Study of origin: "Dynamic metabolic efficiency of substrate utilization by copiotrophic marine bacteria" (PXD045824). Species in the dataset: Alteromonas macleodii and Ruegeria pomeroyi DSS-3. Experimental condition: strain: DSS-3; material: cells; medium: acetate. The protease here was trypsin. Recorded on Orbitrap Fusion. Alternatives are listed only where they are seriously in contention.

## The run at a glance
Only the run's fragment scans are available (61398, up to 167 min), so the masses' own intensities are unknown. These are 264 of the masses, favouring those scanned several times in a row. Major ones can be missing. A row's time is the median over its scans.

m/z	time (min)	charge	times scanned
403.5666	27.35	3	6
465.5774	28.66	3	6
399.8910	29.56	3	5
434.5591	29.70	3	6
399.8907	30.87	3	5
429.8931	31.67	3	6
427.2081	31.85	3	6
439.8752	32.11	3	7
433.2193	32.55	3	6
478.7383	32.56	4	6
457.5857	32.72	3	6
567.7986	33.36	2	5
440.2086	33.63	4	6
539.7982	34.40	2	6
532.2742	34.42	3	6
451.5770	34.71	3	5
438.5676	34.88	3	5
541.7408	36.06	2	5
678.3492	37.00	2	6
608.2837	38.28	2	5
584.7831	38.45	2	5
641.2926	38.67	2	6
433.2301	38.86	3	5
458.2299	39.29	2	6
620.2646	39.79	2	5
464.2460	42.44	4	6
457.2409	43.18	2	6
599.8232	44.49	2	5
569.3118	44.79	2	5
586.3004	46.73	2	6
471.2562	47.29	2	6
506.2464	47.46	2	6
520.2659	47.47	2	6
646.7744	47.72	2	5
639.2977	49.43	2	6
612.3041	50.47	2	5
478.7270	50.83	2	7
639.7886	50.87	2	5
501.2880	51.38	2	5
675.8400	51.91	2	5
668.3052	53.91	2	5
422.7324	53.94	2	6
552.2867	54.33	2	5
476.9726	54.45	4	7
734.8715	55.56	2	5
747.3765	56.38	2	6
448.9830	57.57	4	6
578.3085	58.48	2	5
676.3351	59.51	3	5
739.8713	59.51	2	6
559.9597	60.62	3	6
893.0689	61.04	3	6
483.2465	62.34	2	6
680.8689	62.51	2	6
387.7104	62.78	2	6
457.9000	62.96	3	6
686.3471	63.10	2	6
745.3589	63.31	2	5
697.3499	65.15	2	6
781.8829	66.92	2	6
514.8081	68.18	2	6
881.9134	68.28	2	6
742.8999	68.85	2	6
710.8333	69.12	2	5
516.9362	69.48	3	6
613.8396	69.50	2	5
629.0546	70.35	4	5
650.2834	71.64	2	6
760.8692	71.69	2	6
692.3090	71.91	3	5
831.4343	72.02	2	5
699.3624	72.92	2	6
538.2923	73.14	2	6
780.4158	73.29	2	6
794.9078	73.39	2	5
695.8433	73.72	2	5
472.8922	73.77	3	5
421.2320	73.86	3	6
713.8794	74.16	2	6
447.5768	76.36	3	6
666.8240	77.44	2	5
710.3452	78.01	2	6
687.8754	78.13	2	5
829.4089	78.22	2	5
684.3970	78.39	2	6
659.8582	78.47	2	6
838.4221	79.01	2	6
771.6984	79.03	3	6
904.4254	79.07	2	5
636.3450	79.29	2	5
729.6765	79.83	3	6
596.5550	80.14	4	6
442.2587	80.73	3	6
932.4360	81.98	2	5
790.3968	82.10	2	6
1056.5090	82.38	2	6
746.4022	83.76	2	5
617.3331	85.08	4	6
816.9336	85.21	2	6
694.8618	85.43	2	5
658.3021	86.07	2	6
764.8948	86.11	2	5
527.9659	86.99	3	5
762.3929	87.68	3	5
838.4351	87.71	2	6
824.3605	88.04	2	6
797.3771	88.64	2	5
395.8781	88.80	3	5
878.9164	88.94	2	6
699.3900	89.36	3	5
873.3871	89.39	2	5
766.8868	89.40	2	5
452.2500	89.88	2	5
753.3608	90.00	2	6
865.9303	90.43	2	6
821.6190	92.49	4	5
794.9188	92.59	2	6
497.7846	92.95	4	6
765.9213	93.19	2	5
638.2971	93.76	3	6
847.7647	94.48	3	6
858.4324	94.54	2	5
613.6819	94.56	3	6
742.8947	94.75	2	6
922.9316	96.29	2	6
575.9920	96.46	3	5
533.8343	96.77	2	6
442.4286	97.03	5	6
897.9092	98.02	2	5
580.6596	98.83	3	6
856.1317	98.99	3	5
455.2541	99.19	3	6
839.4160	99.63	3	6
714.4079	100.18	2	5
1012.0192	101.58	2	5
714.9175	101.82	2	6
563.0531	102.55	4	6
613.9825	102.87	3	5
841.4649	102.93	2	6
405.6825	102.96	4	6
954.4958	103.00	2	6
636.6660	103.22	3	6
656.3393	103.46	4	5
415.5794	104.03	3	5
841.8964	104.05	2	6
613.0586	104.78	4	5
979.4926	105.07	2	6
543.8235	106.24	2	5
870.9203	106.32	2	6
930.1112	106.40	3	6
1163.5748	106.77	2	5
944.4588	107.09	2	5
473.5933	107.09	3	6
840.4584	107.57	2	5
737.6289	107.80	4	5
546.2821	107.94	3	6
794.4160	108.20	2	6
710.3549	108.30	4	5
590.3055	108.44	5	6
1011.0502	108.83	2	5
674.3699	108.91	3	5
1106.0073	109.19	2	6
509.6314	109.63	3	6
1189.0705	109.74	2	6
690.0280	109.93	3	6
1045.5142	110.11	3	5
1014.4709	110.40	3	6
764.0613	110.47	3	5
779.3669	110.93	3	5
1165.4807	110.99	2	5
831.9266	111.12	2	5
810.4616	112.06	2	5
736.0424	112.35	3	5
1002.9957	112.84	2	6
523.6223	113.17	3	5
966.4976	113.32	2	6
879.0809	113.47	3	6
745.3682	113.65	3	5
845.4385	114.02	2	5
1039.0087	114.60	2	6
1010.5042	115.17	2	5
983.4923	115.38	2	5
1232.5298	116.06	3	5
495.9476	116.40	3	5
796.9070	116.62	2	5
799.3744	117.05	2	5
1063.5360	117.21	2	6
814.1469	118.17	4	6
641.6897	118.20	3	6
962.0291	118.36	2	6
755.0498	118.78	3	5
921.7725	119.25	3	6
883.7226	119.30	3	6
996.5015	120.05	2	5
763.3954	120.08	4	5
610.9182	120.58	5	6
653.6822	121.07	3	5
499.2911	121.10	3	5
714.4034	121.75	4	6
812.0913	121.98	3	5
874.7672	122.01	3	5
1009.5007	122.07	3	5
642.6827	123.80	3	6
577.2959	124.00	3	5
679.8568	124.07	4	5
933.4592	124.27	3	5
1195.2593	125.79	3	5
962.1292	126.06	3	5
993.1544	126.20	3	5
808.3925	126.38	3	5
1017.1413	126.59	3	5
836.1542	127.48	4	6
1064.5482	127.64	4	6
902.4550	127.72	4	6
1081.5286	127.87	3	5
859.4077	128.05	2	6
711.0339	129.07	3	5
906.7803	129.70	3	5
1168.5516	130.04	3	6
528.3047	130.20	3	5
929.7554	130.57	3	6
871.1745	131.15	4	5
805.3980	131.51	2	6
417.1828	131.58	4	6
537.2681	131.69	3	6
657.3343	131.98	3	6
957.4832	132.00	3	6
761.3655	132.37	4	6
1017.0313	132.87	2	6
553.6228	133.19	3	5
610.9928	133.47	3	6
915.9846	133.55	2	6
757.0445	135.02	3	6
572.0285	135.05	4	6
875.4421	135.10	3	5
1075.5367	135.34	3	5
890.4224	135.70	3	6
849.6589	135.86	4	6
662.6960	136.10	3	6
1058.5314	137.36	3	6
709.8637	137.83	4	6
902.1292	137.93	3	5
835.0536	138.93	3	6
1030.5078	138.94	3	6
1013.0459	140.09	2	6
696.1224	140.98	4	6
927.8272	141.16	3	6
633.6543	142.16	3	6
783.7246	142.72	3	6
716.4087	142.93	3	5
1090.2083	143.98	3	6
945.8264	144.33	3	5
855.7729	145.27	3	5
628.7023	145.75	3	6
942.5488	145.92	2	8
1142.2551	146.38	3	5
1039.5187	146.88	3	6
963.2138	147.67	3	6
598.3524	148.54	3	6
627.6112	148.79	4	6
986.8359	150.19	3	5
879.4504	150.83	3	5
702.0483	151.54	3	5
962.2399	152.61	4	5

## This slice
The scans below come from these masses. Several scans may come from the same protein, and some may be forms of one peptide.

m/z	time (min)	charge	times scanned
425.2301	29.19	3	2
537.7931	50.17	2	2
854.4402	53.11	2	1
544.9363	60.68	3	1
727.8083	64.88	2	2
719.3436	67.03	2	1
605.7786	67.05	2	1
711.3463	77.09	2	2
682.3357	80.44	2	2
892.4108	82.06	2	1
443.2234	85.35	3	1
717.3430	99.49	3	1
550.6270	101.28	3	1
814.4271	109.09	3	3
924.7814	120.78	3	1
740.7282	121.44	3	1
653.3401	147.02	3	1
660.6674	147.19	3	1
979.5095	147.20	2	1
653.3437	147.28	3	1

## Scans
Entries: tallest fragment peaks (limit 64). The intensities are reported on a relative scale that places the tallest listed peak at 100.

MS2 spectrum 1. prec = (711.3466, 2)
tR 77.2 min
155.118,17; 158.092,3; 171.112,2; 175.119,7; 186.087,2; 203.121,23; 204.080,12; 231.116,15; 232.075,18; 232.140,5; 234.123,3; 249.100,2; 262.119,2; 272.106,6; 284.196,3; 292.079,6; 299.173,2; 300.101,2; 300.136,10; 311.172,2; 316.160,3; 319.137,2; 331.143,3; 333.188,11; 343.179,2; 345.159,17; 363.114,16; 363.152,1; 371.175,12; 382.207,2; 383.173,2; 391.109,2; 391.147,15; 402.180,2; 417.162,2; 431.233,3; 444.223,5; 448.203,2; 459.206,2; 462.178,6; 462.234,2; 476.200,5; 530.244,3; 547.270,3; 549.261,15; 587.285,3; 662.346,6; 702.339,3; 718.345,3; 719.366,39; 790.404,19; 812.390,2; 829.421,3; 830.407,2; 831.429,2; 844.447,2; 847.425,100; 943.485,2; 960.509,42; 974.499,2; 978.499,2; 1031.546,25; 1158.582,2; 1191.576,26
Match: VMC(+57.02)ALGAGLSETGR
Posterior probability: 99%
Other candidates: nothing close
Source protein: Phosphatase, Ppx/GppA family (SPO1117, Q5LUD7)
Peak annotations:
  175.119 y1 +R
  232.140 y2 +G
  333.188 y3 +T
  462.234 y4 +E
  549.261 y5 +S
  662.346 y6 +L
  719.366 y7 +G
  790.404 y8 +A
  847.425 y9 +G
  960.509 y10 +L
  1031.546 y11 +A
  1191.576 y12 +C(+57.02)
  231.116 b2 +VM
  391.147 b3 +C(+57.02)
  462.178 b4 +A
  158.092 y1-NH3
  316.160 y3-NH3
  444.223 y4-H2O
  829.421 y9-H2O
  943.485 y10-NH3
  587.285 y12-H2O^2
  203.121 a2
  363.152 a3
  702.339 precursor-H2O^2
  171.112 int. LG
  186.087 int. GAG
  204.080 int. C(+57.02)A-CO
  232.075 int. C(+57.02)A
  292.079 int. MC(+57.02)
  299.173 int. LGAG
  345.159 int. C(+57.02)AL
  363.114 int. MC(+57.02)A
  402.180 int. C(+57.02)ALG
  476.200 int. MC(+57.02)AL

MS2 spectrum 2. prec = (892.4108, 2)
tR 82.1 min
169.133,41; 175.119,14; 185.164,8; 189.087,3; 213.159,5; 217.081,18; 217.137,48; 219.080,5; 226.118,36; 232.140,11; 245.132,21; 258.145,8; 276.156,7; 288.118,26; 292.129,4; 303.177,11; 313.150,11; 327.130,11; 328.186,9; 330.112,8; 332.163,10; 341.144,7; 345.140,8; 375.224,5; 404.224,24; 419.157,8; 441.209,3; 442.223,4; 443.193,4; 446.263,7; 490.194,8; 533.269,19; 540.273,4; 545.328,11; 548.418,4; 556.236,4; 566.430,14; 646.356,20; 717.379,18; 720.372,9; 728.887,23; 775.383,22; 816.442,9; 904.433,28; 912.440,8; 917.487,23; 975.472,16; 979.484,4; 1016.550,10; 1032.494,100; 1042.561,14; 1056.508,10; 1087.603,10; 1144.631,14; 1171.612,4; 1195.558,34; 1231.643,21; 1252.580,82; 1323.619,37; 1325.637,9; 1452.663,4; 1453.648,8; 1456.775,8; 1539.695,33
Match: LMSEAGYGAEEIETAGR
Posterior probability: 99%
Other candidates: nothing close
Source protein: Glutamyl-tRNA synthetase (SPOA0324, Q5LKQ7)
Peak annotations:
  175.119 y1 +R
  232.140 y2 +G
  303.177 y3 +A
  404.224 y4 +T
  533.269 y5 +E
  646.356 y6 +I
  904.433 y8 +EE
  975.472 y9 +A
  1032.494 y10 +G
  1195.558 y11 +Y
  1252.580 y12 +G
  1323.619 y13 +A
  1452.663 y14 +E
  1539.695 y15 +S
  245.132 b2 +LM
  332.163 b3 +S
  443.193 b4-H2O
  217.137 a2
  189.087 int. SE-CO
  217.081 int. SE
  219.080 int. MS
  288.118 int. SEA
  292.129 int. AGY
  345.140 int. SEAG
  419.157 int. MSEA
Probable co-eluting peptide: LVDPQSGAVTVGDVAVEK (2+, m/z 892.47): b2 213.159, y2 276.156, b3 328.186, y3 375.224, y4 446.263, y5 545.328, y7 717.379, y8 816.442, y9 917.487, y11 1087.603

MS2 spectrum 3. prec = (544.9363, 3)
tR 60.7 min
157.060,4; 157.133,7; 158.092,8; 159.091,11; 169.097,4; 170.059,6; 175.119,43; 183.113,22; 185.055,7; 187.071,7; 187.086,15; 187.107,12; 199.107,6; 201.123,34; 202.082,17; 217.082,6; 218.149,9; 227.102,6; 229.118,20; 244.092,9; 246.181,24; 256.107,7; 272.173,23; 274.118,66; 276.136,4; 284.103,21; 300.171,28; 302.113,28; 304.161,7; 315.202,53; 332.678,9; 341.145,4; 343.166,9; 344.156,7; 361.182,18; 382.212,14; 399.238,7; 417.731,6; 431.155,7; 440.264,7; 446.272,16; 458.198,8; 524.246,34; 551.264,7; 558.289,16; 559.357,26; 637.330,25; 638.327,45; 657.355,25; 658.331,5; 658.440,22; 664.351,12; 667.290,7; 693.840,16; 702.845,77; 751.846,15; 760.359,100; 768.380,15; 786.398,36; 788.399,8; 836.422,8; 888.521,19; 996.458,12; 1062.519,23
Match: LDEGRPEAQLYGER
Posterior probability: 99%
Other candidates: nothing close
Source protein: Glutamyl-tRNA synthetase (SPOA0324, Q5LKQ7)
Peak annotations:
  175.119 y1 +R
  304.161 y2 +E
  361.182 y3 +G
  524.246 y4 +Y
  637.330 y5 +L
  836.422 y7 +AQ
  1062.519 y9 +PE
  638.327 y11^2 +GR
  702.845 y12^2 +E
  760.359 y13^2 +D
  229.118 b2 +LD
  158.092 y1-NH3
  344.156 y3-NH3
  693.840 y12-H2O^2
  751.846 y13-NH3^2
  201.123 a2
  187.071 int. EG
  199.107 int. PE-CO
  227.102 int. PE
  458.198 int. DEGR
Probable co-eluting peptide: DWEVNEPAK (2+, m/z 544.26): y2 218.149, b2 302.113, y3 315.202, b3 431.155, y5 558.289, y6 657.355, y7 786.398

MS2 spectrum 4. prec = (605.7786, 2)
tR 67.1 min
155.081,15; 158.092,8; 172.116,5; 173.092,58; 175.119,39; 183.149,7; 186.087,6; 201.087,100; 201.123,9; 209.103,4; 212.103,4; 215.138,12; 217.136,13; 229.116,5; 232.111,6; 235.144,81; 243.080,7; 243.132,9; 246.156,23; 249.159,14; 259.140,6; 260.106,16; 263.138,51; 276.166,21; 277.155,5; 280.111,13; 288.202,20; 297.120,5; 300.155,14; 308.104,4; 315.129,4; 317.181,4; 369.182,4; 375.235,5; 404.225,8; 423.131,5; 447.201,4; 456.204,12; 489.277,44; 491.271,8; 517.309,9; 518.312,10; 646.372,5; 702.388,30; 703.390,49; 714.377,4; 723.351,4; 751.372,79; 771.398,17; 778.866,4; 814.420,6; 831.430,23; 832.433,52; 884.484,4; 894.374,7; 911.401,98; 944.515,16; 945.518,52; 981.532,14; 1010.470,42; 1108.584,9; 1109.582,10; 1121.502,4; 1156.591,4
Match: AEVC(+57.02)FDNVTR
Posterior probability: 99%
Other candidates: nothing close
Source protein: Phosphatase, Ppx/GppA family (SPO1117, Q5LUD7)
Peak annotations:
  175.119 y1 +R
  276.166 y2 +T
  375.235 y3 +V
  489.277 y4 +N
  751.372 y6 +FD
  911.401 y7 +C(+57.02)
  456.204 y7^2
  1010.470 y8 +V
  201.087 b2 +AE
  300.155 b3 +V
  158.092 y1-NH3
  259.140 y2-NH3
  894.374 y7-NH3
  447.201 y7-H2O^2
  1121.502 y9-H2O
  173.092 a2
  201.123 int. VT
  229.116 int. EV
  232.111 int. VC(+57.02)-CO
  260.106 int. VC(+57.02)
  280.111 int. C(+57.02)F-CO
  308.104 int. C(+57.02)F
  423.131 int. C(+57.02)FD
Probable co-eluting peptide: KTPLGPDVDLR (2+, m/z 605.84): y2 288.202, y6 714.377, y7 771.398, y8 884.484, y9 981.532

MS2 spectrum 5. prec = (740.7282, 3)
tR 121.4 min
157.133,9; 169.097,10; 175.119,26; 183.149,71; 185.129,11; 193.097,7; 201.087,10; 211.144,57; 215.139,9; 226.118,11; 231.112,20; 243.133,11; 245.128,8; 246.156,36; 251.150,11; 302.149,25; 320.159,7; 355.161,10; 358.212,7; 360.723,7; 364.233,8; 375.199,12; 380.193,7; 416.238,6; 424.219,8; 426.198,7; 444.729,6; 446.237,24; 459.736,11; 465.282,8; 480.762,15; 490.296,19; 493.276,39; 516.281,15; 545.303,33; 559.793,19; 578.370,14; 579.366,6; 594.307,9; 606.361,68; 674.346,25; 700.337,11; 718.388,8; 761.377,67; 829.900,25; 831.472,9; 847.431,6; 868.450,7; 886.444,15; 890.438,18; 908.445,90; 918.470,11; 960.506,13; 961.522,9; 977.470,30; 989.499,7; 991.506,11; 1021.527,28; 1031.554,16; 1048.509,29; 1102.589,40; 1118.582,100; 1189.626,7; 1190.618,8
Match: LELHLPQEAAPLFSEVAEAR
Posterior probability: 99%
Other candidates: nothing close
Source protein: Phosphatase, Ppx/GppA family (SPO1117, Q5LUD7)
Peak annotations:
  175.119 y1 +R
  246.156 y2 +A
  375.199 y3 +E
  446.237 y4 +A
  545.303 y5 +V
  674.346 y6 +E
  761.377 y7 +S
  908.445 y8 +F
  1021.527 y9 +L
  1118.582 y10 +P
  559.793 y10^2
  1189.626 y11 +A
  243.133 b2 +LE
  493.276 b4 +LH
  606.361 b5 +L
  831.472 b7 +PQ
  416.238 b7^2
  960.506 b8 +E
  480.762 b8^2
  1031.554 b9 +A
  516.281 b9^2
  1102.589 b10 +A
  890.438 y8-H2O
  215.139 a2
  465.282 a4
  578.370 a5
  169.097 int. AP
  183.149 int. LP-CO
  201.087 int. EA
  211.144 int. LP
  226.118 int. PQ
  251.150 int. LH
  355.161 int. PQE
  358.212 int. PLF
  364.233 int. LHL
  380.193 int. ELH
  426.198 int. PQEA

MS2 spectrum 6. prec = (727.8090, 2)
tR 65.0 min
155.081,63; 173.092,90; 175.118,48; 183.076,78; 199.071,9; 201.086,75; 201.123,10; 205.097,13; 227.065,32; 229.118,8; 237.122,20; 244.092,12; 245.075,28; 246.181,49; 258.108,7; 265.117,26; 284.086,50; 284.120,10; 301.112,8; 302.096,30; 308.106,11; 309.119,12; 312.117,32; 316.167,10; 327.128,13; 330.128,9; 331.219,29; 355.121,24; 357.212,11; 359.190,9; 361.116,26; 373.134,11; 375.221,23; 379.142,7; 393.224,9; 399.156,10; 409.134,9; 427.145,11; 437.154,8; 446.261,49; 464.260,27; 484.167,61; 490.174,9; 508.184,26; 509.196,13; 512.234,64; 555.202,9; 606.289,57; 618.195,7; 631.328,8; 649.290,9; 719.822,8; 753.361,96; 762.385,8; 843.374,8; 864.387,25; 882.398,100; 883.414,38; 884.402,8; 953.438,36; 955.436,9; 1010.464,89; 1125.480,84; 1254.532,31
Match: EAEDGAEFC(+57.02)AEVK
Posterior probability: 99%
Other candidates: nothing close
Source protein: Phosphatase, Ppx/GppA family (SPO1117, Q5LUD7)
Peak annotations:
  246.181 y2 +VK
  375.221 y3 +E
  446.261 y4 +A
  606.289 y5 +C(+57.02)
  753.361 y6 +F
  882.398 y7 +E
  953.438 y8 +A
  1010.464 y9 +G
  1125.480 y10 +D
  1254.532 y11 +E
  201.086 b2 +EA
  330.128 b3 +E
  357.212 y3-H2O
  864.387 y7-H2O
  183.076 b2-H2O
  312.117 b3-H2O
  427.145 b4-H2O
  484.167 b5-H2O
  555.202 b6-H2O
  173.092 a2
  201.123 int. EV-CO
  227.065 int. ED-H2O
  229.118 int. EV
  244.092 int. DGA
  245.075 int. ED
  258.108 int. GAE
  284.086 int. EDG-H2O
  302.096 int. EDG
  308.106 int. FC(+57.02)
  361.116 int. C(+57.02)AE
  373.134 int. AEDG
  379.142 int. FC(+57.02)A
  508.184 int. AEFC(+57.02)

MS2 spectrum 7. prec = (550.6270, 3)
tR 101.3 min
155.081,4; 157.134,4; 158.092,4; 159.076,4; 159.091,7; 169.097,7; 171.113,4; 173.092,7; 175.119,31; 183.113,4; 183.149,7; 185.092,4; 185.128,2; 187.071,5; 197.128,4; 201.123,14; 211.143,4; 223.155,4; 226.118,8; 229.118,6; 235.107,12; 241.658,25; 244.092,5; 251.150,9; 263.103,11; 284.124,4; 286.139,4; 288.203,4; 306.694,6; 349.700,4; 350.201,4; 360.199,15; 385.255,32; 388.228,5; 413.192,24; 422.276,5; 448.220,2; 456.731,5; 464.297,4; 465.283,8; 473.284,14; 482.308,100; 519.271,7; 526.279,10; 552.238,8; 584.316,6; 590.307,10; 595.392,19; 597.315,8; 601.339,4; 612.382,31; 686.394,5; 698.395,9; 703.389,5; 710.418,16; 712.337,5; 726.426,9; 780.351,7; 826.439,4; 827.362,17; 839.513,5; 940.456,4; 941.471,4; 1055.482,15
Match: FQHLADDLDLPPLR
Posterior probability: 99%
Other candidates: nothing close
Source protein: Phosphatase, Ppx/GppA family (SPO1117, Q5LUD7)
Peak annotations:
  175.119 y1 +R
  288.203 y2 +L
  385.255 y3 +P
  482.308 y4 +P
  241.658 y4^2
  595.392 y5 +L
  710.418 y6 +D
  413.192 b3 +FQH
  526.279 b4 +L
  597.315 b5 +A
  712.337 b6 +D
  827.362 b7 +D
  940.456 b8 +L
  1055.482 b9 +D
  158.092 y1-NH3
  464.297 y4-H2O
  465.283 y4-NH3
  157.134 int. LA-CO
  159.076 int. AD-CO
  183.149 int. LP-CO
  185.128 int. LA
  187.071 int. AD
  201.123 int. DL-CO
  211.143 int. LP
  223.155 int. HL-CO
  229.118 int. DL
  251.150 int. HL
Probable co-eluting peptide: VADIGC(+57.02)GTAVLAMAAAR (3+, m/z 549.62): b2 171.113, b3 286.139, y4 388.228, y5 519.271, y6 590.307, y7 703.389

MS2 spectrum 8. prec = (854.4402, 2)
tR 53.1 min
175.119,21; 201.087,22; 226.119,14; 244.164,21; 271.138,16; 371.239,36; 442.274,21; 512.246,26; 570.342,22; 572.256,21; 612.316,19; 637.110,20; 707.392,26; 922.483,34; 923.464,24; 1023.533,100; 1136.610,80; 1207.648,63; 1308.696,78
Match: EAAQTALTSGAHQAPVR
Posterior probability: 99%
Other candidates: nothing close
Source protein: Thioredoxin domain protein, DsbA family (SPO1390, Q5LTM3)
Peak annotations:
  175.119 y1 +R
  371.239 y3 +PV
  442.274 y4 +A
  570.342 y5 +Q
  707.392 y6 +H
  922.483 y9 +SGA
  1023.533 y10 +T
  1136.610 y11 +L
  1207.648 y12 +A
  1308.696 y13 +T
  201.087 b2 +EA
  271.138 int. AAQ

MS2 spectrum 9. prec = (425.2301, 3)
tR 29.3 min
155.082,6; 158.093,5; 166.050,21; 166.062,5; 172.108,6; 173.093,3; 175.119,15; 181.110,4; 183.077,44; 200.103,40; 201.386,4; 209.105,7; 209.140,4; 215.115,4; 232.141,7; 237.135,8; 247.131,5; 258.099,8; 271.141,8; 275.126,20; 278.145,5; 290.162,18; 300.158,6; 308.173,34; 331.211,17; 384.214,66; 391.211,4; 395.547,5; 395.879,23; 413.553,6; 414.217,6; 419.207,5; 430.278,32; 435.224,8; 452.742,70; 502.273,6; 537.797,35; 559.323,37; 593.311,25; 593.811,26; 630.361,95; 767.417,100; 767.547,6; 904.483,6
Match: AQAVHHAEVVGR
Posterior probability: 99%
Other candidates: nothing close
Source protein: Glutamyl-tRNA synthetase (SPOA0324, Q5LKQ7)
Peak annotations:
  175.119 y1 +R
  232.141 y2 +G
  331.211 y3 +V
  430.278 y4 +V
  559.323 y5 +E
  630.361 y6 +A
  767.417 y7 +H
  384.214 y7^2
  904.483 y8 +H
  452.742 y8^2
  502.273 y9^2 +V
  537.797 y10^2 +A
  200.103 b2 +AQ
  271.141 b3 +A
  158.093 y1-NH3
  215.115 y2-NH3
  593.311 y11-NH3^2
  183.077 b2-NH3
  172.108 a2
  181.110 int. HA-CO
  209.105 int. HA
  209.140 int. VH-CO
  237.135 int. VH
  247.131 int. HH-CO
  275.126 int. HH
  300.158 int. AEV
  308.173 int. AVH
  593.811 y11-NH3^2 isotope

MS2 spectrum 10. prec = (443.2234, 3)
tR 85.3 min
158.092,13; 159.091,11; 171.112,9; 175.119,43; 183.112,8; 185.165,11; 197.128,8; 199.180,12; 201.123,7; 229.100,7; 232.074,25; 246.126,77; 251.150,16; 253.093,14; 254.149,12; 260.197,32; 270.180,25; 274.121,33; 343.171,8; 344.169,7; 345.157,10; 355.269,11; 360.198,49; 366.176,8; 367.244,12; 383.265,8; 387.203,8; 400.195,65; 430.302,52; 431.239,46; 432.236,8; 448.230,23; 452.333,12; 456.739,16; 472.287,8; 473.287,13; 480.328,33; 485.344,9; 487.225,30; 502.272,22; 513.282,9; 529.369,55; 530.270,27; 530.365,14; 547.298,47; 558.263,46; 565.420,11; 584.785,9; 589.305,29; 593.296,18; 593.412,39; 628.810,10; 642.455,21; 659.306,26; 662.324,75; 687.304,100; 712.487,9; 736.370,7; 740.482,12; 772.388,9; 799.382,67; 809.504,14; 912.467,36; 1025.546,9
Match: AAC(+57.02)LLHDVSWR
Posterior probability: 99%
Other candidates: nothing close
Source protein: Phosphatase, Ppx/GppA family (SPO1117, Q5LUD7)
Peak annotations:
  175.119 y1 +R
  448.230 y3 +SW
  547.298 y4 +V
  662.324 y5 +D
  799.382 y6 +H
  400.195 y6^2
  912.467 y7 +L
  456.739 y7^2
  1025.546 y8 +L
  513.282 y8^2
  593.296 y9^2 +C(+57.02)
  628.810 y10^2 +A
  158.092 y1-NH3
  344.169 y2-NH3
  530.270 y4-NH3
  584.785 y9-NH3^2
  345.157 int. AC(+57.02)L
  366.176 int. LHD
  387.203 int. C(+57.02)LL
  159.091 immonium W
Probable co-eluting peptide: RPLILFSAAGGAR (3+, m/z 443.60): y4 360.198, b3 367.244, y5 431.239, b4 480.328, y6 502.272, y7 589.305, b5 593.412, y8 736.370, b6 740.482

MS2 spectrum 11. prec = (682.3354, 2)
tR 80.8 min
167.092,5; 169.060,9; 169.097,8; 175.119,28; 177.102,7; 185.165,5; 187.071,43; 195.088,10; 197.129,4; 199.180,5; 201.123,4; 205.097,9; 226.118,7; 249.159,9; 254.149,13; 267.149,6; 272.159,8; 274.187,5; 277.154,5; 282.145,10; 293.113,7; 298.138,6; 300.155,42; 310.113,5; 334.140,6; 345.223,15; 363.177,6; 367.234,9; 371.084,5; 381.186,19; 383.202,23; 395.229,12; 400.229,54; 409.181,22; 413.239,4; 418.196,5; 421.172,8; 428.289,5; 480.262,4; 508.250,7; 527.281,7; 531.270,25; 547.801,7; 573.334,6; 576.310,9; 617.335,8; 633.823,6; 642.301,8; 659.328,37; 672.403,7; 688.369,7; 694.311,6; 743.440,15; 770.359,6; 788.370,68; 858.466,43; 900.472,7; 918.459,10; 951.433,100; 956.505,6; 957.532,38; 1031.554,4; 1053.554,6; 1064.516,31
Match: EGLLYEQMPQR
Posterior probability: 99%
Other candidates: nothing close
Source protein: Phosphatase, Ppx/GppA family (SPO1117, Q5LUD7)
Peak annotations:
  175.119 y1 +R
  400.229 y3 +PQ
  531.270 y4 +M
  659.328 y5 +Q
  788.370 y6 +E
  951.433 y7 +Y
  1064.516 y8 +L
  187.071 b2 +EG
  300.155 b3 +L
  413.239 b4 +L
  383.202 y3-NH3
  642.301 y5-NH3
  770.359 y6-H2O
  169.060 b2-H2O
  282.145 b3-H2O
  395.229 b4-H2O
  272.159 a3
  226.118 int. PQ
  249.159 int. LY-CO
  277.154 int. LY
  293.113 int. YE
  421.172 int. YEQ
Probable co-eluting peptide: GFEIETAGSVAAGR (2+, m/z 682.84): b2 205.097, b3 334.140, y7 617.335, y8 688.369, y10 918.459

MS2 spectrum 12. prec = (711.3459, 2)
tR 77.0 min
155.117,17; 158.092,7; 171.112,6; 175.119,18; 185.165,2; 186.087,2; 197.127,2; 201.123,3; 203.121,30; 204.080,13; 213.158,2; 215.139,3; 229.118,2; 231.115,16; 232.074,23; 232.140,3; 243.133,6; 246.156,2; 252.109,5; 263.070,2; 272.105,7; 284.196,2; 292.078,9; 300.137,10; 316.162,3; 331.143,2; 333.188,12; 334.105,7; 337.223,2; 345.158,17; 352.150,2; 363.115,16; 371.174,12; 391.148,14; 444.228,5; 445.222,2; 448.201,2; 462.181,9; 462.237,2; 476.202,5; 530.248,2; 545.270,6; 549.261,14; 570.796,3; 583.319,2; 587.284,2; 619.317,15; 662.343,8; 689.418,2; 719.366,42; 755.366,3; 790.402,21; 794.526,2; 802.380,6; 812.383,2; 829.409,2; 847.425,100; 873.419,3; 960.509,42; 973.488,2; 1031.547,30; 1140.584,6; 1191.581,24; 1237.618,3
The same precursor as scan 1 and at about the same time. Recurring here: scan 1's y5, y6, y7, y8, y9, y10, y11 and y12.
Match: VMC(+57.02)ALGAGLSETGR
Posterior probability: 99%
Other candidates: nothing close
Source protein: Phosphatase, Ppx/GppA family (SPO1117, Q5LUD7)
Peak annotations:
  175.119 y1 +R
  232.140 y2 +G
  333.188 y3 +T
  549.261 y5 +SE
  662.343 y6 +L
  719.366 y7 +G
  790.402 y8 +A
  847.425 y9 +G
  960.509 y10 +L
  1031.547 y11 +A
  1191.581 y12 +C(+57.02)
  231.115 b2 +VM
  391.148 b3 +C(+57.02)
  462.181 b4 +A
  158.092 y1-NH3
  316.162 y3-NH3
  829.409 y9-H2O
  587.284 y12-H2O^2
  203.121 a2
  171.112 int. LG
  186.087 int. GAG
  201.123 int. LS
  204.080 int. C(+57.02)A-CO
  232.074 int. C(+57.02)A
  292.078 int. MC(+57.02)
  345.158 int. C(+57.02)AL
  363.115 int. MC(+57.02)A
  476.202 int. MC(+57.02)AL

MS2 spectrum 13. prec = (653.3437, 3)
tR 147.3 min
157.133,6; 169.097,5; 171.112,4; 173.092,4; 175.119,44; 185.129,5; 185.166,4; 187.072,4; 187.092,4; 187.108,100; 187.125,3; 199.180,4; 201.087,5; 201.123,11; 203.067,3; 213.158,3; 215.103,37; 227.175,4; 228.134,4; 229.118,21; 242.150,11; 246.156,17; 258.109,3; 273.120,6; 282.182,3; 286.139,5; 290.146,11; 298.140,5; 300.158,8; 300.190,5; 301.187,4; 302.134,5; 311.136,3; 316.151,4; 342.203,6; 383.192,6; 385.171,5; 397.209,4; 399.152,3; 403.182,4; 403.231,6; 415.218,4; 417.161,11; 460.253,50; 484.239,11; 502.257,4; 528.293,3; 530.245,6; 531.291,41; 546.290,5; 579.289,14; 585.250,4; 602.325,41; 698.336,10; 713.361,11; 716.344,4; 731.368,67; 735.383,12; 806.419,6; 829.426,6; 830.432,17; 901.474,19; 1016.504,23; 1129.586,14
Match: DVSDLSVLLDAVEAAGLDR
Posterior probability: 90%
Other candidates: nothing close
Source protein: Thioredoxin domain protein, DsbA family (SPO1390, Q5LTM3)
Peak annotations:
  175.119 y1 +R
  290.146 y2 +D
  403.231 y3 +L
  460.253 y4 +G
  531.291 y5 +A
  602.325 y6 +A
  731.368 y7 +E
  830.432 y8 +V
  901.474 y9 +A
  1016.504 y10 +D
  1129.586 y11 +L
  215.103 b2 +DV
  302.134 b3 +S
  417.161 b4 +D
  530.245 b5 +L
  716.344 b7 +SV
  829.426 b8 +L
  273.120 y2-NH3
  713.361 y7-H2O
  399.152 b4-H2O
  698.336 b7-H2O
  187.108 a2
  171.112 int. AV
  173.092 int. EA-CO
  185.166 int. VL-CO
  187.072 int. DA
  199.180 int. LL-CO
  201.087 int. EA
  201.123 int. LS
  203.067 int. SD
  213.158 int. VL
  227.175 int. LL
  229.118 int. DL
  242.150 int. AGL
  282.182 int. LSV-H2O
  286.139 int. DAV
  298.140 int. SDL-H2O
  300.190 int. LSV
  316.151 int. SDL
  342.203 int. LLD
  403.182 int. SDLS
  415.218 int. VSDL

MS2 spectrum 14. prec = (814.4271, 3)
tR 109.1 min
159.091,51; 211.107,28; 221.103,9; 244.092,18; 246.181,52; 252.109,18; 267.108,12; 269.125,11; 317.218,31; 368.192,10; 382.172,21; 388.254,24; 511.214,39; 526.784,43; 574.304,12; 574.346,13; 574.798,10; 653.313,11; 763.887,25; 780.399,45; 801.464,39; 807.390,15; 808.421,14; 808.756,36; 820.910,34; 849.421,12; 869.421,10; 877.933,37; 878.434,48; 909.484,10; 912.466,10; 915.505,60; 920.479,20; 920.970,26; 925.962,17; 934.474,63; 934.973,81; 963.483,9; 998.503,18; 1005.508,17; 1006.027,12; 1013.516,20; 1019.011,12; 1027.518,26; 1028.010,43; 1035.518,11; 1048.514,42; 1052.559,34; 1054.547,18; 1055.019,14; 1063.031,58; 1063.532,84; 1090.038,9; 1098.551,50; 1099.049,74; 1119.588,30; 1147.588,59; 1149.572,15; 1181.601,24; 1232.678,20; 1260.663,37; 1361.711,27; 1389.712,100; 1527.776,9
Match: not identified

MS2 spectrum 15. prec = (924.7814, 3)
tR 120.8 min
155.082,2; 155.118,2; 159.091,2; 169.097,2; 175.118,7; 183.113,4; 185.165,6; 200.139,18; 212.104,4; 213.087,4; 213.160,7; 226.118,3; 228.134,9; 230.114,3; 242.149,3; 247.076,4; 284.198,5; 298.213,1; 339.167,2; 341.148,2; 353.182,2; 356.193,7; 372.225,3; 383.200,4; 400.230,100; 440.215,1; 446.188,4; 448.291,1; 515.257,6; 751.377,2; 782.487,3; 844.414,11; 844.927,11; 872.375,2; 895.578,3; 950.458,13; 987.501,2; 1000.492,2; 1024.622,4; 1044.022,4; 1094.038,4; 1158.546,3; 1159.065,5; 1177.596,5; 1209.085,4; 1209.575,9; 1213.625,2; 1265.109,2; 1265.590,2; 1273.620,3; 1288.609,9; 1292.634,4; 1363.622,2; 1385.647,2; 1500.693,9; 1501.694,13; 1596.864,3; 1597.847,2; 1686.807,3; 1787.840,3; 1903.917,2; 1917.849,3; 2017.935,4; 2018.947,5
Match: NLQTETSVPDWGPFGRPLFDDPGAR
Posterior probability: 90%
Other candidates: nothing close
Source protein: Phosphatase, Ppx/GppA family (SPO1117, Q5LUD7)
Peak annotations:
  175.118 y1 +R
  400.230 y4 +PGA
  515.257 y5 +D
  987.501 y9
  751.377 y14^2
  844.414 y15^2 +W
  950.458 y17^2 +PD
  1094.038 y20^2 +TSV
  1158.546 y21^2 +E
  1209.085 y22^2 +T
  228.134 b2 +NL
  356.193 b3 +Q
  383.200 y4-NH3
  339.167 b3-NH3
  440.215 b4-NH3
  200.139 a2
  155.082 int. GP
  212.104 int. QT-H2O
  213.087 int. PD
  226.118 int. PGA
  230.114 int. QT
  242.149 int. LQ
  159.091 immonium W

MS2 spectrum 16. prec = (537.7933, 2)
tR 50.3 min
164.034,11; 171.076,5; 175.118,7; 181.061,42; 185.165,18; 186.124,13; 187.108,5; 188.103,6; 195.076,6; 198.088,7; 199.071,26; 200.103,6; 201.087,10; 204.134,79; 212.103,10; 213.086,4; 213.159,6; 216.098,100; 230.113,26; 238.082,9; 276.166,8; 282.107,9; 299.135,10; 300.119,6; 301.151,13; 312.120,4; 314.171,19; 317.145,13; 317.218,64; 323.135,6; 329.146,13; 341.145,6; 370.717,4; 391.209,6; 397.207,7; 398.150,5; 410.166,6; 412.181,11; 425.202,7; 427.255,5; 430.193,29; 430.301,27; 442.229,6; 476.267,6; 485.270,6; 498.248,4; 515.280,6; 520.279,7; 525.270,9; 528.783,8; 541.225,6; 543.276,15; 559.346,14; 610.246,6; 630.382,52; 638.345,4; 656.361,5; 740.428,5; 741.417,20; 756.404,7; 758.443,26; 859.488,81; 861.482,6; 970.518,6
Match: SQTQAEILGK
Posterior probability: 99%
Other candidates: nothing close
Source protein: Phosphatase, Ppx/GppA family (SPO1117, Q5LUD7)
Peak annotations:
  204.134 y2 +GK
  317.218 y3 +L
  430.301 y4 +I
  559.346 y5 +E
  630.382 y6 +A
  758.443 y7 +Q
  859.488 y8 +T
  216.098 b2 +SQ
  317.145 b3 +T
  186.124 y2-H2O
  187.108 y2-NH3
  740.428 y7-H2O
  741.417 y7-NH3
  370.717 y7-H2O^2
  970.518 y9-NH3
  485.270 y9-H2O^2
  198.088 b2-H2O
  199.071 b2-NH3
  299.135 b3-H2O
  300.119 b3-NH3
  188.103 a2
  528.783 precursor-H2O^2
  200.103 int. QA
  201.087 int. AE
  212.103 int. QT-H2O
  230.113 int. QT
  301.151 int. TQA
  314.171 int. AEI
  329.146 int. QAE
  427.255 int. AEIL
  430.193 int. TQAE
  442.229 int. QAEI

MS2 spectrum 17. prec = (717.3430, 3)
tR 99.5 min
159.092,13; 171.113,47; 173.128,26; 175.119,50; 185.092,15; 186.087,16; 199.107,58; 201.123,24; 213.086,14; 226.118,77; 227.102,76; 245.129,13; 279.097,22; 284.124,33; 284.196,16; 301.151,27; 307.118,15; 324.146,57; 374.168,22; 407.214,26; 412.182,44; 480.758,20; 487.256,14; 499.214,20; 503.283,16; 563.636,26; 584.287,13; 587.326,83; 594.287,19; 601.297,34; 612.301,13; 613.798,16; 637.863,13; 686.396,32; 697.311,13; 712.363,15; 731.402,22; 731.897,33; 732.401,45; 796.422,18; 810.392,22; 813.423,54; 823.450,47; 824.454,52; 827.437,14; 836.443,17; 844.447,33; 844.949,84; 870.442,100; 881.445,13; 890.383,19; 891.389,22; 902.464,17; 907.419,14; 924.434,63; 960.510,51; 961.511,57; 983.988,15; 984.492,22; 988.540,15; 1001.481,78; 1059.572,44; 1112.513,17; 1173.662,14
Match: WHPFELNPQMGPEGQNLR
Posterior probability: 99%
Other candidates: nothing close
Source protein: Thioredoxin domain protein, DsbA family (SPO1390, Q5LTM3)
Peak annotations:
  175.119 y1 +R
  587.326 y5
  813.423 y7 +PE
  407.214 y7^2
  870.442 y8 +G
  1001.481 y9 +M
  613.798 y11^2 +PQ
  324.146 b2 +WH
  697.311 b5 +PFE
  810.392 b6 +L
  924.434 b7 +N
  1112.513 y10-NH3
  284.124 int. GPE
  374.168 int. PFE
  412.182 int. PEGQ
  487.256 int. PFEL
  601.297 int. PFELN
  159.092 immonium W

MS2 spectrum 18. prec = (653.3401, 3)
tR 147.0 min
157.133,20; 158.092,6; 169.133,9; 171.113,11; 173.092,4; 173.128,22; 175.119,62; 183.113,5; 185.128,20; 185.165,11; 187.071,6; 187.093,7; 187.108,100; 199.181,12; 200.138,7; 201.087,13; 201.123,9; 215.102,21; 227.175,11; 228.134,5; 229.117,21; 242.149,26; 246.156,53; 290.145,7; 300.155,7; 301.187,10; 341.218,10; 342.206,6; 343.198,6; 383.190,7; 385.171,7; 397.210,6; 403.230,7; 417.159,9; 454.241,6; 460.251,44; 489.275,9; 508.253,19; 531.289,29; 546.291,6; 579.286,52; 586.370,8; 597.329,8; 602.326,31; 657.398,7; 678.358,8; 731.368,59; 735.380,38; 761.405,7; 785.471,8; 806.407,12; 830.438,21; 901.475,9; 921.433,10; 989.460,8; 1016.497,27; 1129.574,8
The same precursor as scan 13 and at about the same time. Shared peaks include that scan's y4, y5, y6, y7, y8, y9, y10 and y11.
Match: DVSDLSVLLDAVEAAGLDR
Posterior probability: 99%
Other candidates: nothing close
Source protein: Thioredoxin domain protein, DsbA family (SPO1390, Q5LTM3)
Peak annotations:
  175.119 y1 +R
  290.145 y2 +D
  403.230 y3 +L
  460.251 y4 +G
  531.289 y5 +A
  602.326 y6 +A
  731.368 y7 +E
  830.438 y8 +V
  901.475 y9 +A
  1016.497 y10 +D
  1129.574 y11 +L
  215.102 b2 +DV
  417.159 b4 +SD
  158.092 y1-NH3
  187.108 a2
  171.113 int. AV
  173.092 int. EA-CO
  173.128 int. LS-CO
  183.113 int. LS-H2O
  187.071 int. DA
  199.181 int. LL-CO
  201.087 int. EA
  201.123 int. LS
  227.175 int. LL
  229.117 int. DL
  242.149 int. AGL
  300.155 int. LDA

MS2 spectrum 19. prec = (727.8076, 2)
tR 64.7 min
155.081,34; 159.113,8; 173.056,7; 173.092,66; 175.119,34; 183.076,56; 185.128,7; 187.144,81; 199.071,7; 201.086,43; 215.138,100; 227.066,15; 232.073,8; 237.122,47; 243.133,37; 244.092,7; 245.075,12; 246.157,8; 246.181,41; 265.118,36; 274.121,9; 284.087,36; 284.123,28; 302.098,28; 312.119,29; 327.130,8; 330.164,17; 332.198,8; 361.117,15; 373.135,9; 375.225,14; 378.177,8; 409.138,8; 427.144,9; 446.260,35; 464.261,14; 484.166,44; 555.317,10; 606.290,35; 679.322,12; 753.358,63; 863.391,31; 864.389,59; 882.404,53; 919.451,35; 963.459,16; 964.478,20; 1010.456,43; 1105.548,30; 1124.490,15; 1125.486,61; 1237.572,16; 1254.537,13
The same precursor as scan 6 and at about the same time. Recurring here: scan 6's y3, y4, y5, y6, y7, y9, y10 and y11.
Match: EAEDGAEFC(+57.02)AEVK
Posterior probability: 99%
Other candidates: nothing close
Source protein: Phosphatase, Ppx/GppA family (SPO1117, Q5LUD7)
Peak annotations:
  246.181 y2 +VK
  375.225 y3 +E
  446.260 y4 +A
  606.290 y5 +C(+57.02)
  753.358 y6 +F
  882.404 y7 +E
  1010.456 y9 +GA
  1125.486 y10 +D
  1254.537 y11 +E
  201.086 b2 +EA
  864.389 y7-H2O
  183.076 b2-H2O
  312.119 b3-H2O
  427.144 b4-H2O
  484.166 b5-H2O
  173.092 a2
  173.056 int. DG
  227.066 int. ED-H2O
  232.073 int. C(+57.02)A
  244.092 int. DGA
  245.075 int. ED
  284.087 int. EDG-H2O
  302.098 int. EDG
  361.117 int. C(+57.02)AE
  373.135 int. AEDG

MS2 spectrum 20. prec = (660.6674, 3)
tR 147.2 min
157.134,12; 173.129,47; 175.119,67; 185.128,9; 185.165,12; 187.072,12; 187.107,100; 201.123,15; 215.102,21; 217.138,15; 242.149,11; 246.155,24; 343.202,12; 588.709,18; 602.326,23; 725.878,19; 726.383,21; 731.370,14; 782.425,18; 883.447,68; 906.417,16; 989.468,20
Match: DVSDLSVLLDAVEAAGLDR, carrying a sodium ion in place of a proton (+21.982 Da) at an undetermined site
Posterior probability: 40%
Other candidates: none of these, 60%
Source protein: Thioredoxin domain protein, DsbA family (SPO1390, Q5LTM3), if the peptide is right
Peak annotations:
  175.119 y1 +R
  602.326 y6
  731.370 y7 +E
  725.878 y14^2
  782.425 y15^2 +L
  883.447 y17^2 +SD
  215.102 b2 +DV
  187.107 a2
  173.129 int. LS-CO
  201.123 int. LS
  242.149 int. AGL
  726.383 y14^2 isotope

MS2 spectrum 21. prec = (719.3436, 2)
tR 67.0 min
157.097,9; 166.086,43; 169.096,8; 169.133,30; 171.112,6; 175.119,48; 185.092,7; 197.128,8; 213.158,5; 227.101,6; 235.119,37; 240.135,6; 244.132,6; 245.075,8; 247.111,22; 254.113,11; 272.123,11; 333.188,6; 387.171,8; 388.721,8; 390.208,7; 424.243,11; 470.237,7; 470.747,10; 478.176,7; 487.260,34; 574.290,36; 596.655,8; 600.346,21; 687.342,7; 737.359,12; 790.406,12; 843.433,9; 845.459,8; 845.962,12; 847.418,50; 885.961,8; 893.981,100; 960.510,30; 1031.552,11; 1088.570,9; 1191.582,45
Relative to scan 1, the neutral mass is about 15.99 Da heavier. The peaks in common include that scan's y1, y3, y8, y9, y10, y11 and y12. Moved by the same mass: that scan's b2 to 247.111, b4 to 478.176.
Match: VM(+15.99)C(+57.02)ALGAGLSETGR
Posterior probability: 99%
Other candidates: nothing close
Source protein: Phosphatase, Ppx/GppA family (SPO1117, Q5LUD7)
Peak annotations:
  175.119 y1 +R
  333.188 y3 +TG
  790.406 y8
  847.418 y9 +G
  960.510 y10 +L
  1031.552 y11 +A
  1191.582 y12 +C(+57.02)
  247.111 b2 +VM(+15.99)
  478.176 b4 +C(+57.02)A
  687.342 precursor-CH4SO^2

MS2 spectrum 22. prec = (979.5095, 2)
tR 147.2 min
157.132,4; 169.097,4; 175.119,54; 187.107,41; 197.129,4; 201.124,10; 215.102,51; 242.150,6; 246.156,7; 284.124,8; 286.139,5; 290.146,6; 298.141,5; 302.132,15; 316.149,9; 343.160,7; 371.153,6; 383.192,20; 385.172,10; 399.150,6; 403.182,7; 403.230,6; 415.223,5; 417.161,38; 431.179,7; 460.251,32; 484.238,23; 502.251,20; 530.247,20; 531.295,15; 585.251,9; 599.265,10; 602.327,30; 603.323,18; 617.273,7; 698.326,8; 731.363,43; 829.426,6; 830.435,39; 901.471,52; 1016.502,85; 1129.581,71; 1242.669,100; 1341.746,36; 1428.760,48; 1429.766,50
The same neutral mass as scan 13, in a different charge state and at about the same time. The peaks in common include scan 13's y4, y5, y6, y7, y8, y9, y10 and y11.
Match: DVSDLSVLLDAVEAAGLDR
Posterior probability: 99%
Other candidates: nothing close
Source protein: Thioredoxin domain protein, DsbA family (SPO1390, Q5LTM3)
Peak annotations:
  175.119 y1 +R
  290.146 y2 +D
  403.230 y3 +L
  460.251 y4 +G
  531.295 y5 +A
  602.327 y6 +A
  731.363 y7 +E
  830.435 y8 +V
  901.471 y9 +A
  1016.502 y10 +D
  1129.581 y11 +L
  1242.669 y12 +L
  1341.746 y13 +V
  1428.760 y14 +S
  215.102 b2 +DV
  302.132 b3 +S
  417.161 b4 +D
  530.247 b5 +L
  617.273 b6 +S
  829.426 b8 +VL
  284.124 b3-H2O
  399.150 b4-H2O
  599.265 b6-H2O
  698.326 b7-H2O
  187.107 a2
  502.251 a5
  201.124 int. LS
  242.150 int. AGL
  286.139 int. DAV
  298.141 int. SDL-H2O
  316.149 int. SDL
  403.182 int. SDLS
  1429.766 y14 isotope

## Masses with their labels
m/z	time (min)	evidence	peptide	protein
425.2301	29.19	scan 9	AQAVHHAEVVGR	Glutamyl-tRNA synthetase (Q5LKQ7)
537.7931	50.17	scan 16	SQTQAEILGK	Phosphatase, Ppx/GppA family (Q5LUD7)
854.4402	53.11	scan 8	EAAQTALTSGAHQAPVR	Thioredoxin domain protein, DsbA family (Q5LTM3)
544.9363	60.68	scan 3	LDEGRPEAQLYGER	Glutamyl-tRNA synthetase (Q5LKQ7)
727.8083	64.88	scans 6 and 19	EAEDGAEFC(+57.02)AEVK	Phosphatase, Ppx/GppA family (Q5LUD7)
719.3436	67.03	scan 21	VM(+15.99)C(+57.02)ALGAGLSETGR	Phosphatase, Ppx/GppA family (Q5LUD7)
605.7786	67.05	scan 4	AEVC(+57.02)FDNVTR	Phosphatase, Ppx/GppA family (Q5LUD7)
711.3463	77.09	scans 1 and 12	VMC(+57.02)ALGAGLSETGR	Phosphatase, Ppx/GppA family (Q5LUD7)
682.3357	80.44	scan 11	EGLLYEQMPQR	Phosphatase, Ppx/GppA family (Q5LUD7)
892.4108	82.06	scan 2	LMSEAGYGAEEIETAGR	Glutamyl-tRNA synthetase (Q5LKQ7)
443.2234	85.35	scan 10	AAC(+57.02)LLHDVSWR	Phosphatase, Ppx/GppA family (Q5LUD7)
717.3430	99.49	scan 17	WHPFELNPQMGPEGQNLR	Thioredoxin domain protein, DsbA family (Q5LTM3)
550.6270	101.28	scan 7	FQHLADDLDLPPLR	Phosphatase, Ppx/GppA family (Q5LUD7)
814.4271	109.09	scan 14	unlabelled	-
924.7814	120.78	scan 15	NLQTETSVPDWGPFGRPLFDDPGAR	Phosphatase, Ppx/GppA family (Q5LUD7)
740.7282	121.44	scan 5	LELHLPQEAAPLFSEVAEAR	Phosphatase, Ppx/GppA family (Q5LUD7)
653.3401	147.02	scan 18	DVSDLSVLLDAVEAAGLDR	Thioredoxin domain protein, DsbA family (Q5LTM3)
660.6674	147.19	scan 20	DVSDLSVLLDAVEAAGLDR + a sodium ion in place of a proton (+21.982 Da) (site open) (only a guess)	Thioredoxin domain protein, DsbA family (Q5LTM3), if the peptide is right
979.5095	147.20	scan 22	DVSDLSVLLDAVEAAGLDR	Thioredoxin domain protein, DsbA family (Q5LTM3)
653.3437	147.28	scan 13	DVSDLSVLLDAVEAAGLDR	Thioredoxin domain protein, DsbA family (Q5LTM3)

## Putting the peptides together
- Scans 1, 4, 5, 6, 7, 10, 11, 12, 15, 16, 19 and 21: 9 peptides of Phosphatase, Ppx/GppA family (SPO1117, Q5LUD7). These scans cover residues 2-26, 61-74, 90-103, 112-124, 313-323, 372-382, 389-398, 440-449 and 477-496 of its 514 residues.
- Scans 2, 3 and 9: 3 peptides of Glutamyl-tRNA synthetase (SPOA0324, Q5LKQ7). These scans cover residues 22-35 and 83-111 of its 187 residues.
- Scans 8, 13, 17, 18 and 22: 3 peptides of Thioredoxin domain protein, DsbA family (SPO1390, Q5LTM3). These scans cover residues 45-62 and 138-173 of its 219 residues. Scan 20 may belong here too.